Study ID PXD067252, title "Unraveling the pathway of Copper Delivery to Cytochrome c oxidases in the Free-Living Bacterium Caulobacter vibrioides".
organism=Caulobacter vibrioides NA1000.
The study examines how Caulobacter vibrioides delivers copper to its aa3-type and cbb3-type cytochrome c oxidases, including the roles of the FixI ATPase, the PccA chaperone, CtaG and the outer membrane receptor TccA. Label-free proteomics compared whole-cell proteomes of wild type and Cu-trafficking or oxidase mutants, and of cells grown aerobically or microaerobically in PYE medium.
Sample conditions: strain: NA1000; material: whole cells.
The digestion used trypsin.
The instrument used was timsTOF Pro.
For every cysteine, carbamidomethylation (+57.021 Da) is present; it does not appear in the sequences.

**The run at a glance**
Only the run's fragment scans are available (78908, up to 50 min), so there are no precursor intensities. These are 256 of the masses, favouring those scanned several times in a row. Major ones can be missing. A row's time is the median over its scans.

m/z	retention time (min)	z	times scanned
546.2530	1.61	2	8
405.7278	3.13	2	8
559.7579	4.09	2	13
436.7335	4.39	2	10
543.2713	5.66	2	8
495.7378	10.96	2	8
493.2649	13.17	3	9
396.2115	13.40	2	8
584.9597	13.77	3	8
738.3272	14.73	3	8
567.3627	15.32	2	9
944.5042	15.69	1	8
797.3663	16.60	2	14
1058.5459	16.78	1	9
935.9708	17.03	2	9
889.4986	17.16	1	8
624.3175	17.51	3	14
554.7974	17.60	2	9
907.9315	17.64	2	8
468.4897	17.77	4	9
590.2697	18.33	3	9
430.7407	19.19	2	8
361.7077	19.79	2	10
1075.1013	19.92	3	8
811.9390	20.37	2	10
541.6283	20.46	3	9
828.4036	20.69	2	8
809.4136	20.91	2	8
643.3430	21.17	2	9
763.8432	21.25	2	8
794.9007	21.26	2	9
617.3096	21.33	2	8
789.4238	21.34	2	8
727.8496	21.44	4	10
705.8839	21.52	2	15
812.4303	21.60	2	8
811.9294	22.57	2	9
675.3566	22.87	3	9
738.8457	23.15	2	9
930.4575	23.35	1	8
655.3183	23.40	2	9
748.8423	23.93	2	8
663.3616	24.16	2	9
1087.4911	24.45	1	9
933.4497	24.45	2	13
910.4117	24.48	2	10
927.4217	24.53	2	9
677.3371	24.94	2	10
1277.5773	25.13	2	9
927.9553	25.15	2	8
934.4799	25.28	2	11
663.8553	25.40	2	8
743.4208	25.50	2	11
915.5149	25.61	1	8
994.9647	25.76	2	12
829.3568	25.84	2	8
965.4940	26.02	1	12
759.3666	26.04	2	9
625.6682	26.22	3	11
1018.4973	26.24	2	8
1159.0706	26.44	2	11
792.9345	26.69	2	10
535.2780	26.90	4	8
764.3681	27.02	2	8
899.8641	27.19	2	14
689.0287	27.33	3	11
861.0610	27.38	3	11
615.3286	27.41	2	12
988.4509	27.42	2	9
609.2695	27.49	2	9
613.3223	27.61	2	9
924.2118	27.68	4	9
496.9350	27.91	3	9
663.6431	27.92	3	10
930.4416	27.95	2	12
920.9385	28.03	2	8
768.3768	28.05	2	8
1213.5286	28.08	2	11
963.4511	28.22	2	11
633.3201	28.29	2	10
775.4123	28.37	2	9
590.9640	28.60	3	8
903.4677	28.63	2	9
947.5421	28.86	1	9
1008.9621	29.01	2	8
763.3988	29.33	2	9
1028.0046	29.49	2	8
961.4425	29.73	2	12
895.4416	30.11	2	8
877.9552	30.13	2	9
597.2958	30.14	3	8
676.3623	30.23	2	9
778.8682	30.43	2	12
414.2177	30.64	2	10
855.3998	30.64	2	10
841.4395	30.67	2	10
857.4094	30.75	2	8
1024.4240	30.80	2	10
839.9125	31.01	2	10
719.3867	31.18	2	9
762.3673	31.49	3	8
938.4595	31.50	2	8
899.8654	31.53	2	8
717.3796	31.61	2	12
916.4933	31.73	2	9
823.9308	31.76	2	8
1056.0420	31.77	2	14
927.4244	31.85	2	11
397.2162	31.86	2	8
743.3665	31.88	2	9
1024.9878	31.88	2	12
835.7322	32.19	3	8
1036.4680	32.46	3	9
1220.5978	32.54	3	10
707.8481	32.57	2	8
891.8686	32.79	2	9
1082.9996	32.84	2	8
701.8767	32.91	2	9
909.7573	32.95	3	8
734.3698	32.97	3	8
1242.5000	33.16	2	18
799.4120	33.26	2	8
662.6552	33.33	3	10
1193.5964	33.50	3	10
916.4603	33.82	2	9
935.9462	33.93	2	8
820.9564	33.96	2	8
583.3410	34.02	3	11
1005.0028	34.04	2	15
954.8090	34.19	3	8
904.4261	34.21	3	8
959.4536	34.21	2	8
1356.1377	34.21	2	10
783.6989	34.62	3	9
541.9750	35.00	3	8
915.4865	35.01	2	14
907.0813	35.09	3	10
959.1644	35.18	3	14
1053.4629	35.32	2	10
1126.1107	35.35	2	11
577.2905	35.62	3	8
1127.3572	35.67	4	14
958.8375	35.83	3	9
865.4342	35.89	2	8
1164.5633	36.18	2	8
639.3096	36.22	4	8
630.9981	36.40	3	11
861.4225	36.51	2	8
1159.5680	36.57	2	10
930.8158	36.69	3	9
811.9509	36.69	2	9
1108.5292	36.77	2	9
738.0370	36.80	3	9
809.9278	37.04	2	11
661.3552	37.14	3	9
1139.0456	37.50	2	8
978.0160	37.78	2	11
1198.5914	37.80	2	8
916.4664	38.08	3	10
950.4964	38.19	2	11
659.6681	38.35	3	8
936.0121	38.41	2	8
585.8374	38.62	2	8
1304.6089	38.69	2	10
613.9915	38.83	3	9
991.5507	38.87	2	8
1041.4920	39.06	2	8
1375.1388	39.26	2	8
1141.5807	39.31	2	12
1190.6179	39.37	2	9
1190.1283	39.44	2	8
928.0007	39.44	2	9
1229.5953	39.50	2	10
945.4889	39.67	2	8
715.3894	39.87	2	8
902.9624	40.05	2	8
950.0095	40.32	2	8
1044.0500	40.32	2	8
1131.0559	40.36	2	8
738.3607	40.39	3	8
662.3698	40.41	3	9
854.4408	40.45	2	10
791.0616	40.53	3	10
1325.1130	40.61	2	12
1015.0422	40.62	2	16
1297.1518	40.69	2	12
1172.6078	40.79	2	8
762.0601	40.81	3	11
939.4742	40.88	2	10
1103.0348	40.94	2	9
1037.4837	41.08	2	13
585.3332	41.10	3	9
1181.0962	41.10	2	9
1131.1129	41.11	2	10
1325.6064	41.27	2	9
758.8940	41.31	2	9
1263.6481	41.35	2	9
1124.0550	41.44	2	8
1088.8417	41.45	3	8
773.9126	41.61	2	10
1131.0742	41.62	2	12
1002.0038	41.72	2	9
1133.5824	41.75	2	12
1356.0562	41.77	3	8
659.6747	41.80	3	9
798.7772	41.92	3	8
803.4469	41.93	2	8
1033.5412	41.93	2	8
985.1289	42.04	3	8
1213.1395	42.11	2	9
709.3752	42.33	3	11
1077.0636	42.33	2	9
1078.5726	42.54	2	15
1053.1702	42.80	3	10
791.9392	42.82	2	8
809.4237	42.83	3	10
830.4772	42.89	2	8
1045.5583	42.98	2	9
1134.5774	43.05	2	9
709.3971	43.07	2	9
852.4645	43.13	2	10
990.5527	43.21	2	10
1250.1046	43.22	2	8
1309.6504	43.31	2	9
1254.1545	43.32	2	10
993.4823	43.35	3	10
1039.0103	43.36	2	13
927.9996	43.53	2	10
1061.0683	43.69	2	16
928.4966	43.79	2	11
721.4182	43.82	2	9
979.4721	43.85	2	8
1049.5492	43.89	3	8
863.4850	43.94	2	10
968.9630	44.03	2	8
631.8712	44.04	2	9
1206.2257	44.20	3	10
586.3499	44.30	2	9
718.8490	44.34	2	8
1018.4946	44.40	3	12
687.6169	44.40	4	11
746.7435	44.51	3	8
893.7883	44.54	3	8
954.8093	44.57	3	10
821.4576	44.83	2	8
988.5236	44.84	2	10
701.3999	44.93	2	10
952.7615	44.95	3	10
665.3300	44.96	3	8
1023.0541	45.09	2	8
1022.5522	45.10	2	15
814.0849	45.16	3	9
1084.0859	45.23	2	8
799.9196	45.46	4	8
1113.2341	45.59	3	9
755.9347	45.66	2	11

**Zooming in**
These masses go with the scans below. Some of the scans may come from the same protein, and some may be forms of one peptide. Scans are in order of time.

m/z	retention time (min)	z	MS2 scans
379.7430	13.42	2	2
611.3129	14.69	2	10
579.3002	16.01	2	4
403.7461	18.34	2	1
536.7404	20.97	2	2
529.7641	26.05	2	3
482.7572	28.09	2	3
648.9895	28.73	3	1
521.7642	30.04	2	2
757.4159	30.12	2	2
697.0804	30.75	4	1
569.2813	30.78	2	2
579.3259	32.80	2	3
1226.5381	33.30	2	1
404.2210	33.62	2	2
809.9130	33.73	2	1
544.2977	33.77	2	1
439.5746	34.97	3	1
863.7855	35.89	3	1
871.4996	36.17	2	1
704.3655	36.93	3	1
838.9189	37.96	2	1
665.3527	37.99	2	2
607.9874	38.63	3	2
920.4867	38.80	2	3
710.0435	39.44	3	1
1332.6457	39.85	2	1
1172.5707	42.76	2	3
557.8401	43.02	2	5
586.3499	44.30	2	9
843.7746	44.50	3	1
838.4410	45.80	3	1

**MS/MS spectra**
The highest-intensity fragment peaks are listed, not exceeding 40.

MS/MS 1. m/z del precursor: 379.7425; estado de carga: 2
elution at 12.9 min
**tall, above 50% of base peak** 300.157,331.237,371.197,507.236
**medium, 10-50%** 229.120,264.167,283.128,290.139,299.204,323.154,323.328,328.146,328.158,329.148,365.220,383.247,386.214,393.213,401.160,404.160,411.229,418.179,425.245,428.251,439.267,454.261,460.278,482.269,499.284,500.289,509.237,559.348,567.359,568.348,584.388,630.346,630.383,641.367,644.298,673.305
Labelled peaks: b3 299.20, AVE internal 300.16, y3 331.24, b4-NH3 411.23, b4 428.25, y4 460.28, b5-NH3 482.27, b5 499.28, y5 559.35, y6 630.38
Peptide: KAVEAIK (prob. 65%) or KAVEALK (prob. 30%)

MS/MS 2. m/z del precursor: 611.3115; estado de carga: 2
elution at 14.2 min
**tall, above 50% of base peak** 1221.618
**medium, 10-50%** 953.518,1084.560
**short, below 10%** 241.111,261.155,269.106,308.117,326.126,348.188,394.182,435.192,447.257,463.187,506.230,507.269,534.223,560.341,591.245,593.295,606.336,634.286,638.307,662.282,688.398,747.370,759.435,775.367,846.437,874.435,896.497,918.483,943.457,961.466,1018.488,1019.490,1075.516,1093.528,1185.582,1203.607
Labelled peaks: a2 241.11, y3 261.16, b2 269.11, b3-H2O 308.12, b3 326.13, y4 348.19, a4 435.19, y5 447.26, b4 463.19, a5 506.23, b5 534.22, y6 560.34, b6 591.25, a7 634.29, b7 662.28, y8 688.40, a8 747.37, y9 759.44, b8 775.37, a9 846.44, b9 874.44, y10 896.50, b10-H2O 943.46, y11 953.52, b10 961.47, b11 1018.49, b11 isotope 1019.49, b12 1075.52, y12 1084.56, prec 1221.62
Peptide: HMGHAGAIVSGGK (prob. 99%)

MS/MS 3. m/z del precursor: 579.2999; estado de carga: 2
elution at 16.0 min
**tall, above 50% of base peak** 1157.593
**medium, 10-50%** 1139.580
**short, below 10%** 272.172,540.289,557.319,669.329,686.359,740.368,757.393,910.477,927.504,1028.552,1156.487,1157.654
Labelled peaks: y2 272.17, y4-NH3 540.29, y4 557.32, y5-NH3 669.33, y5 686.36, y6-NH3 740.37, y6 757.39, y8-NH3 910.48, y8 927.50, y9 1028.55, prec 1157.59
Peptide: ETGLAEERPR (prob. 99%)

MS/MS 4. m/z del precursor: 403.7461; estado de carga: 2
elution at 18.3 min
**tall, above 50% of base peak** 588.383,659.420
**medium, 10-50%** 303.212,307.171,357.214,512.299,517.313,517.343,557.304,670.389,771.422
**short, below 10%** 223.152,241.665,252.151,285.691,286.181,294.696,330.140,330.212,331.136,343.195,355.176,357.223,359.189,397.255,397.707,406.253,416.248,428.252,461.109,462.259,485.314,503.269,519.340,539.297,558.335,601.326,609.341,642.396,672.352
Labelled peaks: y5-H2O++ 285.69, y5-NH3++ 286.18, y5++ 294.70, y2 303.21, y6++ 330.21, AATL internal 357.21, y4 517.34, y5 588.38, y6-NH3 642.40, y6 659.42
Peptide: FAATLKR (prob. 99%)

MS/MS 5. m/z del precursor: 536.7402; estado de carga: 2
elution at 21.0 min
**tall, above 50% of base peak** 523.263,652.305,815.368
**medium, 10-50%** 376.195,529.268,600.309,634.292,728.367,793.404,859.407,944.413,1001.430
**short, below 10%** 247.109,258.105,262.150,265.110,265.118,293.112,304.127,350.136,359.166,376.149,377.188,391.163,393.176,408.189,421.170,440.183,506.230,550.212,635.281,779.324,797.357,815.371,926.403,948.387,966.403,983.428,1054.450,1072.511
Labelled peaks: b3 258.11, y2 262.15, EY-CO internal 265.12, EY internal 293.11, GEY internal 350.14, y3-NH3 359.17, y3 376.20, EFN internal 391.16, a4 393.18, y6++ 408.19, b4 421.17, YEF internal 440.18, y4-NH3 506.23, y4 523.26, b5 550.21, y5-H2O 634.29, y5-NH3 635.28, y5 652.31, y6-H2O 797.36, y6 815.37, y7-H2O 926.40, y7 944.41, y8-H2O 983.43, y8 1001.43
Peptide: AGEYEFNSR (prob. 99%)

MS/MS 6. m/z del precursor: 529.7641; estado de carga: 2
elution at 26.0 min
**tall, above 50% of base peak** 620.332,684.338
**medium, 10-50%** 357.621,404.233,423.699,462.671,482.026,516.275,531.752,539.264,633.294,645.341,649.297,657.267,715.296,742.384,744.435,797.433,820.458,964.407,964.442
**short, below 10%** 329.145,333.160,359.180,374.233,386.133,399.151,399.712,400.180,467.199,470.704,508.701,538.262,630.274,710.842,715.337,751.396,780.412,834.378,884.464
Labelled peaks: FM(ox)TA internal 467.20, y6 684.34, y7 797.43, y8-CH4SO 820.46, y8 884.46
Peptide: SSSIFM(ox)TAAK (prob. 90%)

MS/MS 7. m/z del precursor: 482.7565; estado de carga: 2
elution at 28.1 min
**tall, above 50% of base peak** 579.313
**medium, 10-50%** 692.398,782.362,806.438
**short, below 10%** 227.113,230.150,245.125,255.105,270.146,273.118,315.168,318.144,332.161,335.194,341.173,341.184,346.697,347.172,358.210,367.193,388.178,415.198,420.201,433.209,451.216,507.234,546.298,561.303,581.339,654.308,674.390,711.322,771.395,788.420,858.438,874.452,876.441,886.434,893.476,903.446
Labelled peaks: y2-H2O 230.15, a3 245.13, b3-H2O 255.11, b3 273.12, SNL internal 315.17, PFS internal 332.16, y3 335.19, y6++ 346.70, LPF internal 358.21, PFST internal 433.21, y5-H2O 561.30, y5 579.31, y6-H2O 674.39, y6 692.40, y7-H2O 788.42, y7 806.44, y8-NH3 876.44, y8 893.48
Peptide: ASNLPFSTK (prob. 99%)
Likely also present: AIAGFSGGMR, 2+, precursor 483.74. Ions: y4 420.20, y5 507.23, y7 711.32, y8 782.36

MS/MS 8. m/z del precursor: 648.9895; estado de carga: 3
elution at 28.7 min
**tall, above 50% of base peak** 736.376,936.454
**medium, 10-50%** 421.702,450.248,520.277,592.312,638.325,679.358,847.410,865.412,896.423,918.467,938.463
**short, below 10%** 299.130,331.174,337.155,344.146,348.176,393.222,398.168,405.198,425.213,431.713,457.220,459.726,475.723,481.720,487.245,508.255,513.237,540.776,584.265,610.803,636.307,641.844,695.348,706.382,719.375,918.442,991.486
Labelled peaks: y7-H2O++ 331.17, b8++ 348.18, y3 393.22, b10++ 405.20, y4 450.25, y10-H2O++ 459.73, b13++ 540.78, y6 592.31, b7 638.33, y7 679.36, b8 695.35, y8 736.38, y9-H2O 847.41, y9 865.41, b11 896.42, y10-H2O 918.44, y10 936.45, b12-H2O 991.49
Peptide: AHSTLGAGGGSLAEGSAAGFAR (prob. 99%)

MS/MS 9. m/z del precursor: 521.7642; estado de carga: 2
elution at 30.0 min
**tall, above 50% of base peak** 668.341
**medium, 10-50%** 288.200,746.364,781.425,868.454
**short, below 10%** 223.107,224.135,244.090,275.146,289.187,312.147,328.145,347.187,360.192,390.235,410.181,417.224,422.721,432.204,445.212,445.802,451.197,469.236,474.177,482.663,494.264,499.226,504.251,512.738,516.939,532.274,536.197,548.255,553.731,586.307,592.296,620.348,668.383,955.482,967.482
Compared with scan 6, the neutral mass is about 16.00 Da lighter. Shifted by that mass: scan 6's y6 to 668.34, y7 to 781.43, y8 to 868.45.
Labelled peaks: b3-H2O 244.09, y3 289.19, y4 390.24, FMTA internal 451.20, y9-H2O++ 469.24, b5-H2O 504.25, y6 668.34, y7 781.43, y8 868.45, y9 955.48
Peptide: SSSIFMTAAK (prob. 99%)

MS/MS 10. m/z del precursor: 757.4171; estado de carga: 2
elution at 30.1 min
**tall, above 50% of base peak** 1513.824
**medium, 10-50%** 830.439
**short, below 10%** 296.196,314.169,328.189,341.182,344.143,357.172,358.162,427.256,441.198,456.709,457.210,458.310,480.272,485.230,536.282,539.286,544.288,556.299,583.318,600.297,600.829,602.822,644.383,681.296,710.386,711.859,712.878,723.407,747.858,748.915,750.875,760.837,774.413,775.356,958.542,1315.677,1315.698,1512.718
Labelled peaks: b3 314.17, VDL internal 328.19, DLE internal 358.16, b4 427.26, y4 458.31, y10++ 544.29, b5 556.30, y11++ 600.83, y6 644.38, b7-H2O 723.41, prec-NH3++ 748.92, y8 830.44, y9 958.54, y12 1315.68, prec 1513.82
Peptide: VVDLEKGEADVAIR (prob. 99%)

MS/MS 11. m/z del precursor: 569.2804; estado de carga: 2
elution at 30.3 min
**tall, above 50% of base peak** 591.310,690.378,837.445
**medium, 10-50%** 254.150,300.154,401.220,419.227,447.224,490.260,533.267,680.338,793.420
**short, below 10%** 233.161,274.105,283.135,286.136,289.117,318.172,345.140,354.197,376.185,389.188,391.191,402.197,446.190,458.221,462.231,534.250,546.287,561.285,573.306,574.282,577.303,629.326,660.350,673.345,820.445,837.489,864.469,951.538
Labelled peaks: b3 274.11, b4 345.14, y3 391.19, b5 458.22, y4 462.23, y5 533.27, y6 680.34, y7 793.42, y8 864.47
Peptide: DSAALFAASER (prob. 99%)
Likely also present: ADIFVTATGNK, 2+, precursor 568.80. Ions: b3 300.15, y4 419.23, b4 447.22, y5 490.26, y6 591.31, y7 690.38, y8 837.45

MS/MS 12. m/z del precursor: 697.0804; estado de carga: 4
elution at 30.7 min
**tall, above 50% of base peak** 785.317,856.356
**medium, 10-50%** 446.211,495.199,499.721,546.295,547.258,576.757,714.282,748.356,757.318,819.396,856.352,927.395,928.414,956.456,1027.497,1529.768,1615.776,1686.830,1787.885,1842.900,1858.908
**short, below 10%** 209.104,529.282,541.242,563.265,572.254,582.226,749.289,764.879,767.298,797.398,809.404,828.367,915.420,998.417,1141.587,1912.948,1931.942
Labelled peaks: AH internal 209.10, b6-H2O 495.20, b13++ 499.72, y6-NH3 529.28, b14-H2O++ 541.24, y6 546.30, b15-H2O++ 576.76, b7-H2O 582.23, b9 714.28, y8 748.36, a10 757.32, y16++ 764.88, b10-H2O 767.30, b10 785.32, y9 819.40, b11 856.36, b22++ 915.42, b12 927.40, y10 956.46, b13 998.42, y11 1027.50, y17 1615.78, y18 1686.83, y19 1787.89, y20 1858.91, y21-NH3 1912.95
Peptide: HSSGGSSGGAAAATASGMVTIAHASDGGGSIR (prob. 90%)

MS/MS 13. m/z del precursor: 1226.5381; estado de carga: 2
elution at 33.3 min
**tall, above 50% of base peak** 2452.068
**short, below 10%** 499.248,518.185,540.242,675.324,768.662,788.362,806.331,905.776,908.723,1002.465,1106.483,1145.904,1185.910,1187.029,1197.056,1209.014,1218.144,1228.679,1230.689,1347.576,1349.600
Labelled peaks: b5 499.25, y8 788.36, y10 1002.47, y13 1347.58, prec 2452.07
Peptide: EAQGLGYAEADPTM(ox)DVGGFDAGHK (prob. 60%) or none of these (prob. 40%)

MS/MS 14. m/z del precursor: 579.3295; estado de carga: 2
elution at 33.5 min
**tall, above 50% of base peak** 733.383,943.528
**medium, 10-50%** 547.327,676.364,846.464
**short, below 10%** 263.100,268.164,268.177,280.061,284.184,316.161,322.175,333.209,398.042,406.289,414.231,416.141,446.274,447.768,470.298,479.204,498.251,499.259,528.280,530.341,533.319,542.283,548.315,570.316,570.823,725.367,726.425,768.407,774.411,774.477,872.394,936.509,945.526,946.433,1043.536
Labelled peaks: y3-NH3 316.16, y4 446.27, y5 547.33, prec-H2O++ 570.32, prec-NH3++ 570.82, y6 676.36, y7 733.38, y8 846.46, y9 943.53
Peptide: LTPLGETLSAR (prob. 99%)

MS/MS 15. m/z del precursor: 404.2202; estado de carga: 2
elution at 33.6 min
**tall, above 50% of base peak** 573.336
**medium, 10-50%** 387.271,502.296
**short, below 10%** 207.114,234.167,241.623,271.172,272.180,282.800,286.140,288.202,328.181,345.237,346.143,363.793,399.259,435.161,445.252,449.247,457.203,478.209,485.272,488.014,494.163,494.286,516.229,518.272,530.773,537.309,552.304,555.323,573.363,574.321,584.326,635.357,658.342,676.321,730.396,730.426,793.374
Labelled peaks: a2 207.11, y2-NH3 271.17, ADV internal 286.14, y2 288.20, y3 387.27, y4-NH3 485.27, y4 502.30, y5-H2O 555.32, y5 573.34
Peptide: SFADVLR (prob. 99%)

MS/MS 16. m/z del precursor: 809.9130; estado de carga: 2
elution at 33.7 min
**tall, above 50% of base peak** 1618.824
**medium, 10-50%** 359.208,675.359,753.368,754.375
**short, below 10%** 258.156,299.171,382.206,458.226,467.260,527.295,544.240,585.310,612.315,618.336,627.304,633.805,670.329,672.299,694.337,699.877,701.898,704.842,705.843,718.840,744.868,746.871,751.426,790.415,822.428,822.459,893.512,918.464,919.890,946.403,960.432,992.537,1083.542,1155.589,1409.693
Labelled peaks: b5 467.26, y5 618.34, y11++ 633.81, b13-H2O++ 670.33, y6 675.36, y13++ 704.84, y14++ 753.37, y7 822.43, y9 992.54, prec 1618.82
Peptide: IPAANCGLFGMKPSR (prob. 99%)

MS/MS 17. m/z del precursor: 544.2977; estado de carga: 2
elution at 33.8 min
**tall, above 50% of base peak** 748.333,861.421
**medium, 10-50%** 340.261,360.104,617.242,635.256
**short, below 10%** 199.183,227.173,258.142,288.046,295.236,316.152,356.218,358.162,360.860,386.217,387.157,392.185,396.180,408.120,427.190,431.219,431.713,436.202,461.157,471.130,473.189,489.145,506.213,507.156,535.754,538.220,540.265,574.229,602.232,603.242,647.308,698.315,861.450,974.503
Labelled peaks: a2 199.18, b2 227.17, y2-H2O 258.14, b3 340.26, LIE internal 356.22, IED internal 358.16, EDD internal 360.10, y7++ 431.22, IEDD internal 473.19, EDDE internal 489.15, y4 506.21, y5-H2O 617.24, y5 635.26, y6 748.33, y7 861.42, y8 974.50
Peptide: LILIEDDEK (prob. 99%)

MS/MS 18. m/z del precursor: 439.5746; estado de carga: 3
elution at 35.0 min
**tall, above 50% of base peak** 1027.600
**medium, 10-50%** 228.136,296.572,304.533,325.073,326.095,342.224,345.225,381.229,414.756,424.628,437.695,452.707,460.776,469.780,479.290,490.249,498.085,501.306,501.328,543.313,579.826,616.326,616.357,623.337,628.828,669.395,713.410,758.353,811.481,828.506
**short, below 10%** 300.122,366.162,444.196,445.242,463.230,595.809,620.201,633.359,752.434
Labelled peaks: QV internal 228.14, y7++ 414.76, y8-H2O++ 469.78, y4 501.33, y10++ 579.83, y5 616.36, y11++ 623.34, y7-NH3 811.48, y7 828.51, y9 1027.60
Peptide: ASMAQVLDAVRR (prob. 99%)

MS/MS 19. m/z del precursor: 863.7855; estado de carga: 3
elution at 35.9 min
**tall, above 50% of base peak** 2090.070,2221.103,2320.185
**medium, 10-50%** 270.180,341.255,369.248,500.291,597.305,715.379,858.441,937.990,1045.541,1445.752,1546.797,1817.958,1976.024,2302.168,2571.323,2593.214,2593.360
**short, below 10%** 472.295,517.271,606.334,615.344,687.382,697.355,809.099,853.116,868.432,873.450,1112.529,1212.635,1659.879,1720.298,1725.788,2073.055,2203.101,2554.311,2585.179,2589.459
Labelled peaks: b3 270.18, a4 341.26, b4 369.25, a5 472.30, b5 500.29, y5 517.27, b6-NH3 597.31, y12++ 606.33, y7 687.38, b7 715.38, b9 873.45, y19++ 937.99, y21++ 1045.54, y14 1445.75, y15 1546.80, y16 1659.88, y18 1817.96, y20 1976.02, b21 2073.06, y21 2090.07, y22-H2O 2203.10, y22 2221.10, y23-H2O 2302.17, y23 2320.19
Peptide: VGLVMNTGTGLTPHPEVQAAVNNAAK (prob. 99%)

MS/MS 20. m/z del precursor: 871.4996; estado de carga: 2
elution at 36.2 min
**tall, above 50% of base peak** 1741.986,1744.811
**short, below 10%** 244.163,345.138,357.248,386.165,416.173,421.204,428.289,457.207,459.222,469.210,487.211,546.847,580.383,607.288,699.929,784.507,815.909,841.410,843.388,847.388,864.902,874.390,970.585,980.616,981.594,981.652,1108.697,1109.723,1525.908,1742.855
Labelled peaks: b4 345.14, y3 357.25, b5 416.17, y4 428.29, b6-H2O 469.21, b6 487.21, y8 784.51, b9-H2O 841.41, y10 980.62, y11 1108.70, y16 1525.91, prec 1741.99
Peptide: TDAGAAFKPVGVVTAPLK (prob. 90%)

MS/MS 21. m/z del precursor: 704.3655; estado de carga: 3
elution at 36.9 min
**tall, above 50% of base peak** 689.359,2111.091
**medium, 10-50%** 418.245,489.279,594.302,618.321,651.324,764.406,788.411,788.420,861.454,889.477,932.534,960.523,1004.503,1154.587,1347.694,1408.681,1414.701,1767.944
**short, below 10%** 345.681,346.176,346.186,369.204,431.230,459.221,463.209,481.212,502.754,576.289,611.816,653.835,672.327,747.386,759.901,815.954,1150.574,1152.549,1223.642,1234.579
Labelled peaks: y3 418.25, b9++ 431.23, PVFD internal 459.22, b5-H2O 463.21, b5 481.21, y4 489.28, y9++ 502.75, y10++ 576.29, b6 594.30, b12++ 611.82, y5 618.32, b7 651.32, b13-NH3++ 653.84, y6-NH3 672.33, y6 689.36, b15++ 747.39, b8 764.41, y7 788.42, y15++ 815.95, b9 861.45, y8 889.48, a10 932.53, b10 960.52, y9 1004.50, y12 1347.69, y16 1767.94, prec 2111.09
Peptide: GGQTHIGLPVFDTVAEAKDR (prob. 99%)

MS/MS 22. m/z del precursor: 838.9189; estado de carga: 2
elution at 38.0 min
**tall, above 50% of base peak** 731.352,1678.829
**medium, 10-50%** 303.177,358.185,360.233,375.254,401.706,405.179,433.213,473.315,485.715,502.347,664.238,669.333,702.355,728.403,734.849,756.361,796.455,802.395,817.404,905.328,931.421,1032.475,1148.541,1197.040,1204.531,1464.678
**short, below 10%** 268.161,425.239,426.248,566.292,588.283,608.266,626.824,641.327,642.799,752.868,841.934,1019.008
Labelled peaks: y2 303.18, b3 360.23, b4 473.32, b7-H2O 728.40, y6 731.35, y7 802.40, y8 931.42, y9 1032.48, y11 1204.53, y13 1464.68
Peptide: IVFLGDTEAPEAMQR (prob. 99%)

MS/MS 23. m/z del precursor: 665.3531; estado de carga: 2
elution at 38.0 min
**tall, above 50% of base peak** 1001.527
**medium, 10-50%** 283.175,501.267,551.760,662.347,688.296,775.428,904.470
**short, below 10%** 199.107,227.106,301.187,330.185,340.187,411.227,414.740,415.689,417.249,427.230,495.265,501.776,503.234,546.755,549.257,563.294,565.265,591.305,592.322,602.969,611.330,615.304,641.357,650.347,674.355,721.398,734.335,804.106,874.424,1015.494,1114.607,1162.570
Labelled peaks: LPE internal 340.19, PEIA internal 411.23, y3 417.25, y9++ 501.27, y5 591.31, y11-H2O++ 592.32, b7-H2O 650.35, y6 662.35, b8-H2O 721.40, y7 775.43, y8 904.47, y9 1001.53, y10 1114.61
Peptide: GASLPEIASSLER (prob. 99%)

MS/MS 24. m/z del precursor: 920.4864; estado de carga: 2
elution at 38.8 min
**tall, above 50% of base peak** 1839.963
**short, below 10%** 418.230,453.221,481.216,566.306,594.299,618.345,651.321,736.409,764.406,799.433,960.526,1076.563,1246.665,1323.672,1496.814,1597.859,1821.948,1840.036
Against scan 21, this peptide measures about 271.12 Da lighter. Shared peaks include that scan's b5, b6, b7, b8 and b10. Moved by the same mass: scan 21's y12 to 1076.56 (y10 here), y16 to 1496.81 (y14 here).
Labelled peaks: y4 418.23, a5 453.22, b5 481.22, a6 566.31, b6 594.30, y6 618.35, b7 651.32, a8 736.41, b8 764.41, y15++ 799.43, b10 960.53, y10 1076.56, y12 1246.67, b13 1323.67, y14 1496.81, y15 1597.86, prec 1839.96
Peptide: GGQTHIGLPVFDTVAEAK (prob. 99%)

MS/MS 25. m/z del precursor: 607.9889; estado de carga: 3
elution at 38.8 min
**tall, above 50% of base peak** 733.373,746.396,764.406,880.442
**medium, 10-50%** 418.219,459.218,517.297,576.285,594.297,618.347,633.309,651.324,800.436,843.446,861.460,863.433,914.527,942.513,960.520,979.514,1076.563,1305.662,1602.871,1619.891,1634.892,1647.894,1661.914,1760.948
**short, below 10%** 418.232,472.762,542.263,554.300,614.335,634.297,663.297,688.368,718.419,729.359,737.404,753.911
Labelled peaks: -
Peptide: no reliable match

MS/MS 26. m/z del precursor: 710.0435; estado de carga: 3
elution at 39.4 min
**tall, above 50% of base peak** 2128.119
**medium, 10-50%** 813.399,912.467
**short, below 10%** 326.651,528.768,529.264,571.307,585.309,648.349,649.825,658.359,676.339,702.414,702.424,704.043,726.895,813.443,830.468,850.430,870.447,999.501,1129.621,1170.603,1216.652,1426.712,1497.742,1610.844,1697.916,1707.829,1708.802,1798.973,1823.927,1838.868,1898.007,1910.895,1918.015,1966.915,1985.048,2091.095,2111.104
Labelled peaks: b10++ 528.77, b11++ 585.31, a6 648.35, b12++ 649.83, y12++ 658.36, b6 676.34, y6 702.41, prec-H2O+++ 704.04, y13++ 726.90, b7 813.40, y7-NH3 813.44, y7 830.47, b16++ 870.45, b8 912.47, b9 999.50, y10 1129.62, y11 1216.65, b13 1426.71, b14 1497.74, b15 1610.84, prec 2128.12
Peptide: RGYEVAHVSGLEQALETLR (prob. 99%)

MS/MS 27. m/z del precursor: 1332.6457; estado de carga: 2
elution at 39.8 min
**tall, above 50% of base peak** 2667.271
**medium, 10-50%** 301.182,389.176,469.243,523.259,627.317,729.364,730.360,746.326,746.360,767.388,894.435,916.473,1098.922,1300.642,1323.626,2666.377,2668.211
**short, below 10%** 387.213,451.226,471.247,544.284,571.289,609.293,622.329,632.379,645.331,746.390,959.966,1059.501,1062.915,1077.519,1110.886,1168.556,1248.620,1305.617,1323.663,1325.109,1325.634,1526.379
Labelled peaks: -
Peptide: unassigned

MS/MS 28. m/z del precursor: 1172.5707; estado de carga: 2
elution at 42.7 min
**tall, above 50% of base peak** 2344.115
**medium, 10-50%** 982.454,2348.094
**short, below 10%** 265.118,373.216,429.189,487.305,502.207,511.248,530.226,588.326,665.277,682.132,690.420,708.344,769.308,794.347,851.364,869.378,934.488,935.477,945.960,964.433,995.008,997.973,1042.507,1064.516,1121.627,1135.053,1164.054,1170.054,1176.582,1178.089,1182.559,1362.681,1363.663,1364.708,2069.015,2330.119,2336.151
Labelled peaks: y3 373.22, b5 502.21, b6 665.28, b8-H2O 851.36, b8 869.38, y8 934.49, b9-H2O 964.43, b9 982.45, prec-NH3++ 1164.05, y12 1362.68, y18 2069.02, prec 2344.12
Peptide: SSTPEYGFLPTTEPM(ox)GFLPTR (prob. 90%)

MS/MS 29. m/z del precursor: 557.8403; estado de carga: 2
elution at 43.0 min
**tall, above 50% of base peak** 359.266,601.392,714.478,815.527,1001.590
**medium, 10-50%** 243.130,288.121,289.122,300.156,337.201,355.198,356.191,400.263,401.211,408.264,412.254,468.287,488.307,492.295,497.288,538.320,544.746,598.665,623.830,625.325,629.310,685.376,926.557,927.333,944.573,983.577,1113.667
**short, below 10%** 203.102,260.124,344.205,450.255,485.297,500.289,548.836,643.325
Labelled peaks: GET internal 288.12, b3 300.16, y3 359.27, y7++ 408.26, y4 488.31, y9-H2O++ 492.30, prec-H2O++ 548.84, y5 601.39, y6 714.48, y7 815.53, y8-H2O 926.56, y8 944.57, y9-H2O 983.58, y9 1001.59
Peptide: LGETLLEVLK (prob. 99%)

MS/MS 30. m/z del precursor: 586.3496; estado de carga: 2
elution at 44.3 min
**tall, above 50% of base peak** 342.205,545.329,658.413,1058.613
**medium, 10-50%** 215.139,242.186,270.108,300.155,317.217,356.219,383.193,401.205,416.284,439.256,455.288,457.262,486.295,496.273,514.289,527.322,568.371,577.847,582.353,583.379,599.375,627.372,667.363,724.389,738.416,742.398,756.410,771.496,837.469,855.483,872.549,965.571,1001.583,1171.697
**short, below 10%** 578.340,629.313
Relative to scan 29, the neutral mass is about 57.02 Da heavier. Shared peaks include that scan's b3. Moved by the same mass: scan 29's y3 to 416.28 (y4 here), y4 to 545.33 (y5 here), y5 to 658.41 (y6 here), y6 to 771.50 (y7 here), y7 to 872.55 (y8 here).
Labelled peaks: TL internal 215.14, LK internal 242.19, b3 300.16, y3 317.22, LEV internal 342.21, LLE internal 356.22, b4-H2O 383.19, b4 401.21, y4 416.28, LLEV internal 455.29, ETLL internal 457.26, a5 486.30, b5-H2O 496.27, b5 514.29, y5-H2O 527.32, y5 545.33, prec-NH3++ 577.85, a6 599.38, b6 627.37, y6 658.41, b7-H2O 738.42, b7 756.41, y7 771.50, b8-H2O 837.47, b8 855.48, y8 872.55, y9 1001.58, y10 1058.61, prec 1171.70
Peptide: LGETLLEVLKG (prob. 99%)

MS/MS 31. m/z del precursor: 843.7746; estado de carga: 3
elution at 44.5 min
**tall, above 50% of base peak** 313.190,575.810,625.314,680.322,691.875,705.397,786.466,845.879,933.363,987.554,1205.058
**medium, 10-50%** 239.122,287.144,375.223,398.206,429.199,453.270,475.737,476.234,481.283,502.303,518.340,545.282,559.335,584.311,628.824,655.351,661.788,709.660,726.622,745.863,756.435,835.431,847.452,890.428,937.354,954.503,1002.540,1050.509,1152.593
Labelled peaks: y4-NH3++ 239.12, b4 502.30, b5 559.34, y6 680.32, y8-H2O 890.43, y10 1050.51
Peptide: IFLQGPGAGAGPTAAAVAADIADVM(ox)TK (prob. 60%) or none of these (prob. 40%)

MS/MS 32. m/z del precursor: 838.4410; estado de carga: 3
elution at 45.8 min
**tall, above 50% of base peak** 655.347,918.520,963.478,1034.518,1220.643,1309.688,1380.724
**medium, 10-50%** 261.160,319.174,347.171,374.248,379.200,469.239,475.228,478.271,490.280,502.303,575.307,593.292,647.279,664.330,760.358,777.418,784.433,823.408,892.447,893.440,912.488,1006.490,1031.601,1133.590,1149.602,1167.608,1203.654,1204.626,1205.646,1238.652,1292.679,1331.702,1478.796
Labelled peaks: b2 261.16, b3 374.25, y3 379.20, y4 478.27, b4 502.30, y5 593.29, y6 664.33, y7 777.42, b8 784.43, y8 892.45, b10 912.49, y9 963.48, y10 1034.52, y11 1133.59, b13-H2O 1149.60, b13 1167.61, y12 1204.63, b14-H2O 1220.64, b14 1238.65, b15-NH3 1292.68, b15 1309.69, b16 1380.72
Peptide: IFLQGPGAGAGPTAAAVAADIADVMTK (prob. 99%)

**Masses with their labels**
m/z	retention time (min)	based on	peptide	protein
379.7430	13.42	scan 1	KAVEAIK (I or L uncertain)	glnK
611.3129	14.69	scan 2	HMGHAGAIVSGGK	sucD
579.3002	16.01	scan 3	ETGLAEERPR	mltG
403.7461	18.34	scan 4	FAATLKR	Two-component response regulator protein (A0A0H3C8Y0)
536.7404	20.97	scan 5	AGEYEFNSR	mltG
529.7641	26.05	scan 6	SSSIFM(ox)TAAK	mltG
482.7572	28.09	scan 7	ASNLPFSTK	mltG
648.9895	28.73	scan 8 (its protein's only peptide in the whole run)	AHSTLGAGGGSLAEGSAAGFAR	2-dehydro-3-deoxygalactonokinase (A0A0H3C6M3) (rests on one peptide)
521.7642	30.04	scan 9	SSSIFMTAAK	mltG
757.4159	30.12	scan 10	VVDLEKGEADVAIR	PBP2-family ligand-binding transcriptional regulator (A0A0H3CB49)
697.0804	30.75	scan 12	HSSGGSSGGAAAATASGMVTIAHASDGGGSIR	Amidase family protein (A0A0H3C7T1)
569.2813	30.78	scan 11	DSAALFAASER	Amidase family protein (A0A0H3C7T1)
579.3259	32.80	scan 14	LTPLGETLSAR	PBP2-family ligand-binding transcriptional regulator (A0A0H3CB49)
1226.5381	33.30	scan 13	EAQGLGYAEADPTM(ox)DVGGFDAGHK (uncertain)	Homoserine dehydrogenase (A0A0H3C7Y3), if the peptide is right
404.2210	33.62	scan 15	SFADVLR	Homoserine dehydrogenase (A0A0H3C7Y3)
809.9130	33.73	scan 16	IPAANCGLFGMKPSR	Amidase family protein (A0A0H3C7T1)
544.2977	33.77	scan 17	LILIEDDEK	Two-component response regulator protein (A0A0H3C8Y0)
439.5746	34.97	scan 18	ASMAQVLDAVRR	mltG
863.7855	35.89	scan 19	VGLVMNTGTGLTPHPEVQAAVNNAAK	Amidase family protein (A0A0H3C7T1)
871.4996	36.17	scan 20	TDAGAAFKPVGVVTAPLK	Amidase family protein (A0A0H3C7T1)
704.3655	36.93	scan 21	GGQTHIGLPVFDTVAEAKDR	sucD
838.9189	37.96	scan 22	IVFLGDTEAPEAMQR	CelR-family transcriptional regulator (A0A0H3CA99)
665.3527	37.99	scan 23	GASLPEIASSLER	mltG
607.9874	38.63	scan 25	unknown	-
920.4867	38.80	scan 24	GGQTHIGLPVFDTVAEAK	sucD
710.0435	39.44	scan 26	RGYEVAHVSGLEQALETLR	Two-component response regulator protein (A0A0H3C8Y0)
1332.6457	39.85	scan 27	unknown	-
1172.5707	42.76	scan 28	SSTPEYGFLPTTEPM(ox)GFLPTR	Amidase family protein (A0A0H3C7T1)
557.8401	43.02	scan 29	LGETLLEVLK	sucD
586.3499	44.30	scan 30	LGETLLEVLKG	sucD
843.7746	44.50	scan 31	IFLQGPGAGAGPTAAAVAADIADVM(ox)TK (uncertain)	Homoserine dehydrogenase (A0A0H3C7Y3), if the peptide is right
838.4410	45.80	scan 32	IFLQGPGAGAGPTAAAVAADIADVMTK	Homoserine dehydrogenase (A0A0H3C7Y3)

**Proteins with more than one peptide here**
- Scans 2, 21, 24, 29 and 30: 5 peptides of Succinate--CoA ligase [ADP-forming] subunit alpha (sucD, A0A0H3C3C4). These scans cover residues 44-63, 248-260 and 284-294 of its 294 residues.
- Scans 3, 5, 6, 7, 9, 18 and 23: 6 peptides of Endolytic murein transglycosylase (mltG, A0A0H3C7B6). These scans cover residues 74-86, 92-101, 111-131, 208-216 and 229-238 of its 366 residues.
- Scans 4, 17 and 26: 3 peptides of Two-component response regulator protein (CCNA_01845, A0A0H3C8Y0). These scans cover residues 7-22 and 27-45 of its 177 residues.
- Scans 10 and 14: 2 peptides of PBP2-family ligand-binding transcriptional regulator (CCNA_02647, A0A0H3CB49). These scans cover residues 62-72 and 133-146 of its 306 residues.
- Scans 11, 12, 16, 19, 20 and 28: 6 peptides of Amidase family protein (CCNA_01384, A0A0H3C7T1). These scans cover residues 146-166, 173-219, 246-274 and 279-304 of its 495 residues.
- Scans 15 and 32: 2 peptides of Homoserine dehydrogenase (CCNA_01447, A0A0H3C7Y3). These scans cover residues 176-182 and 295-321 of its 429 residues. Scans 13 and 31 may belong here too.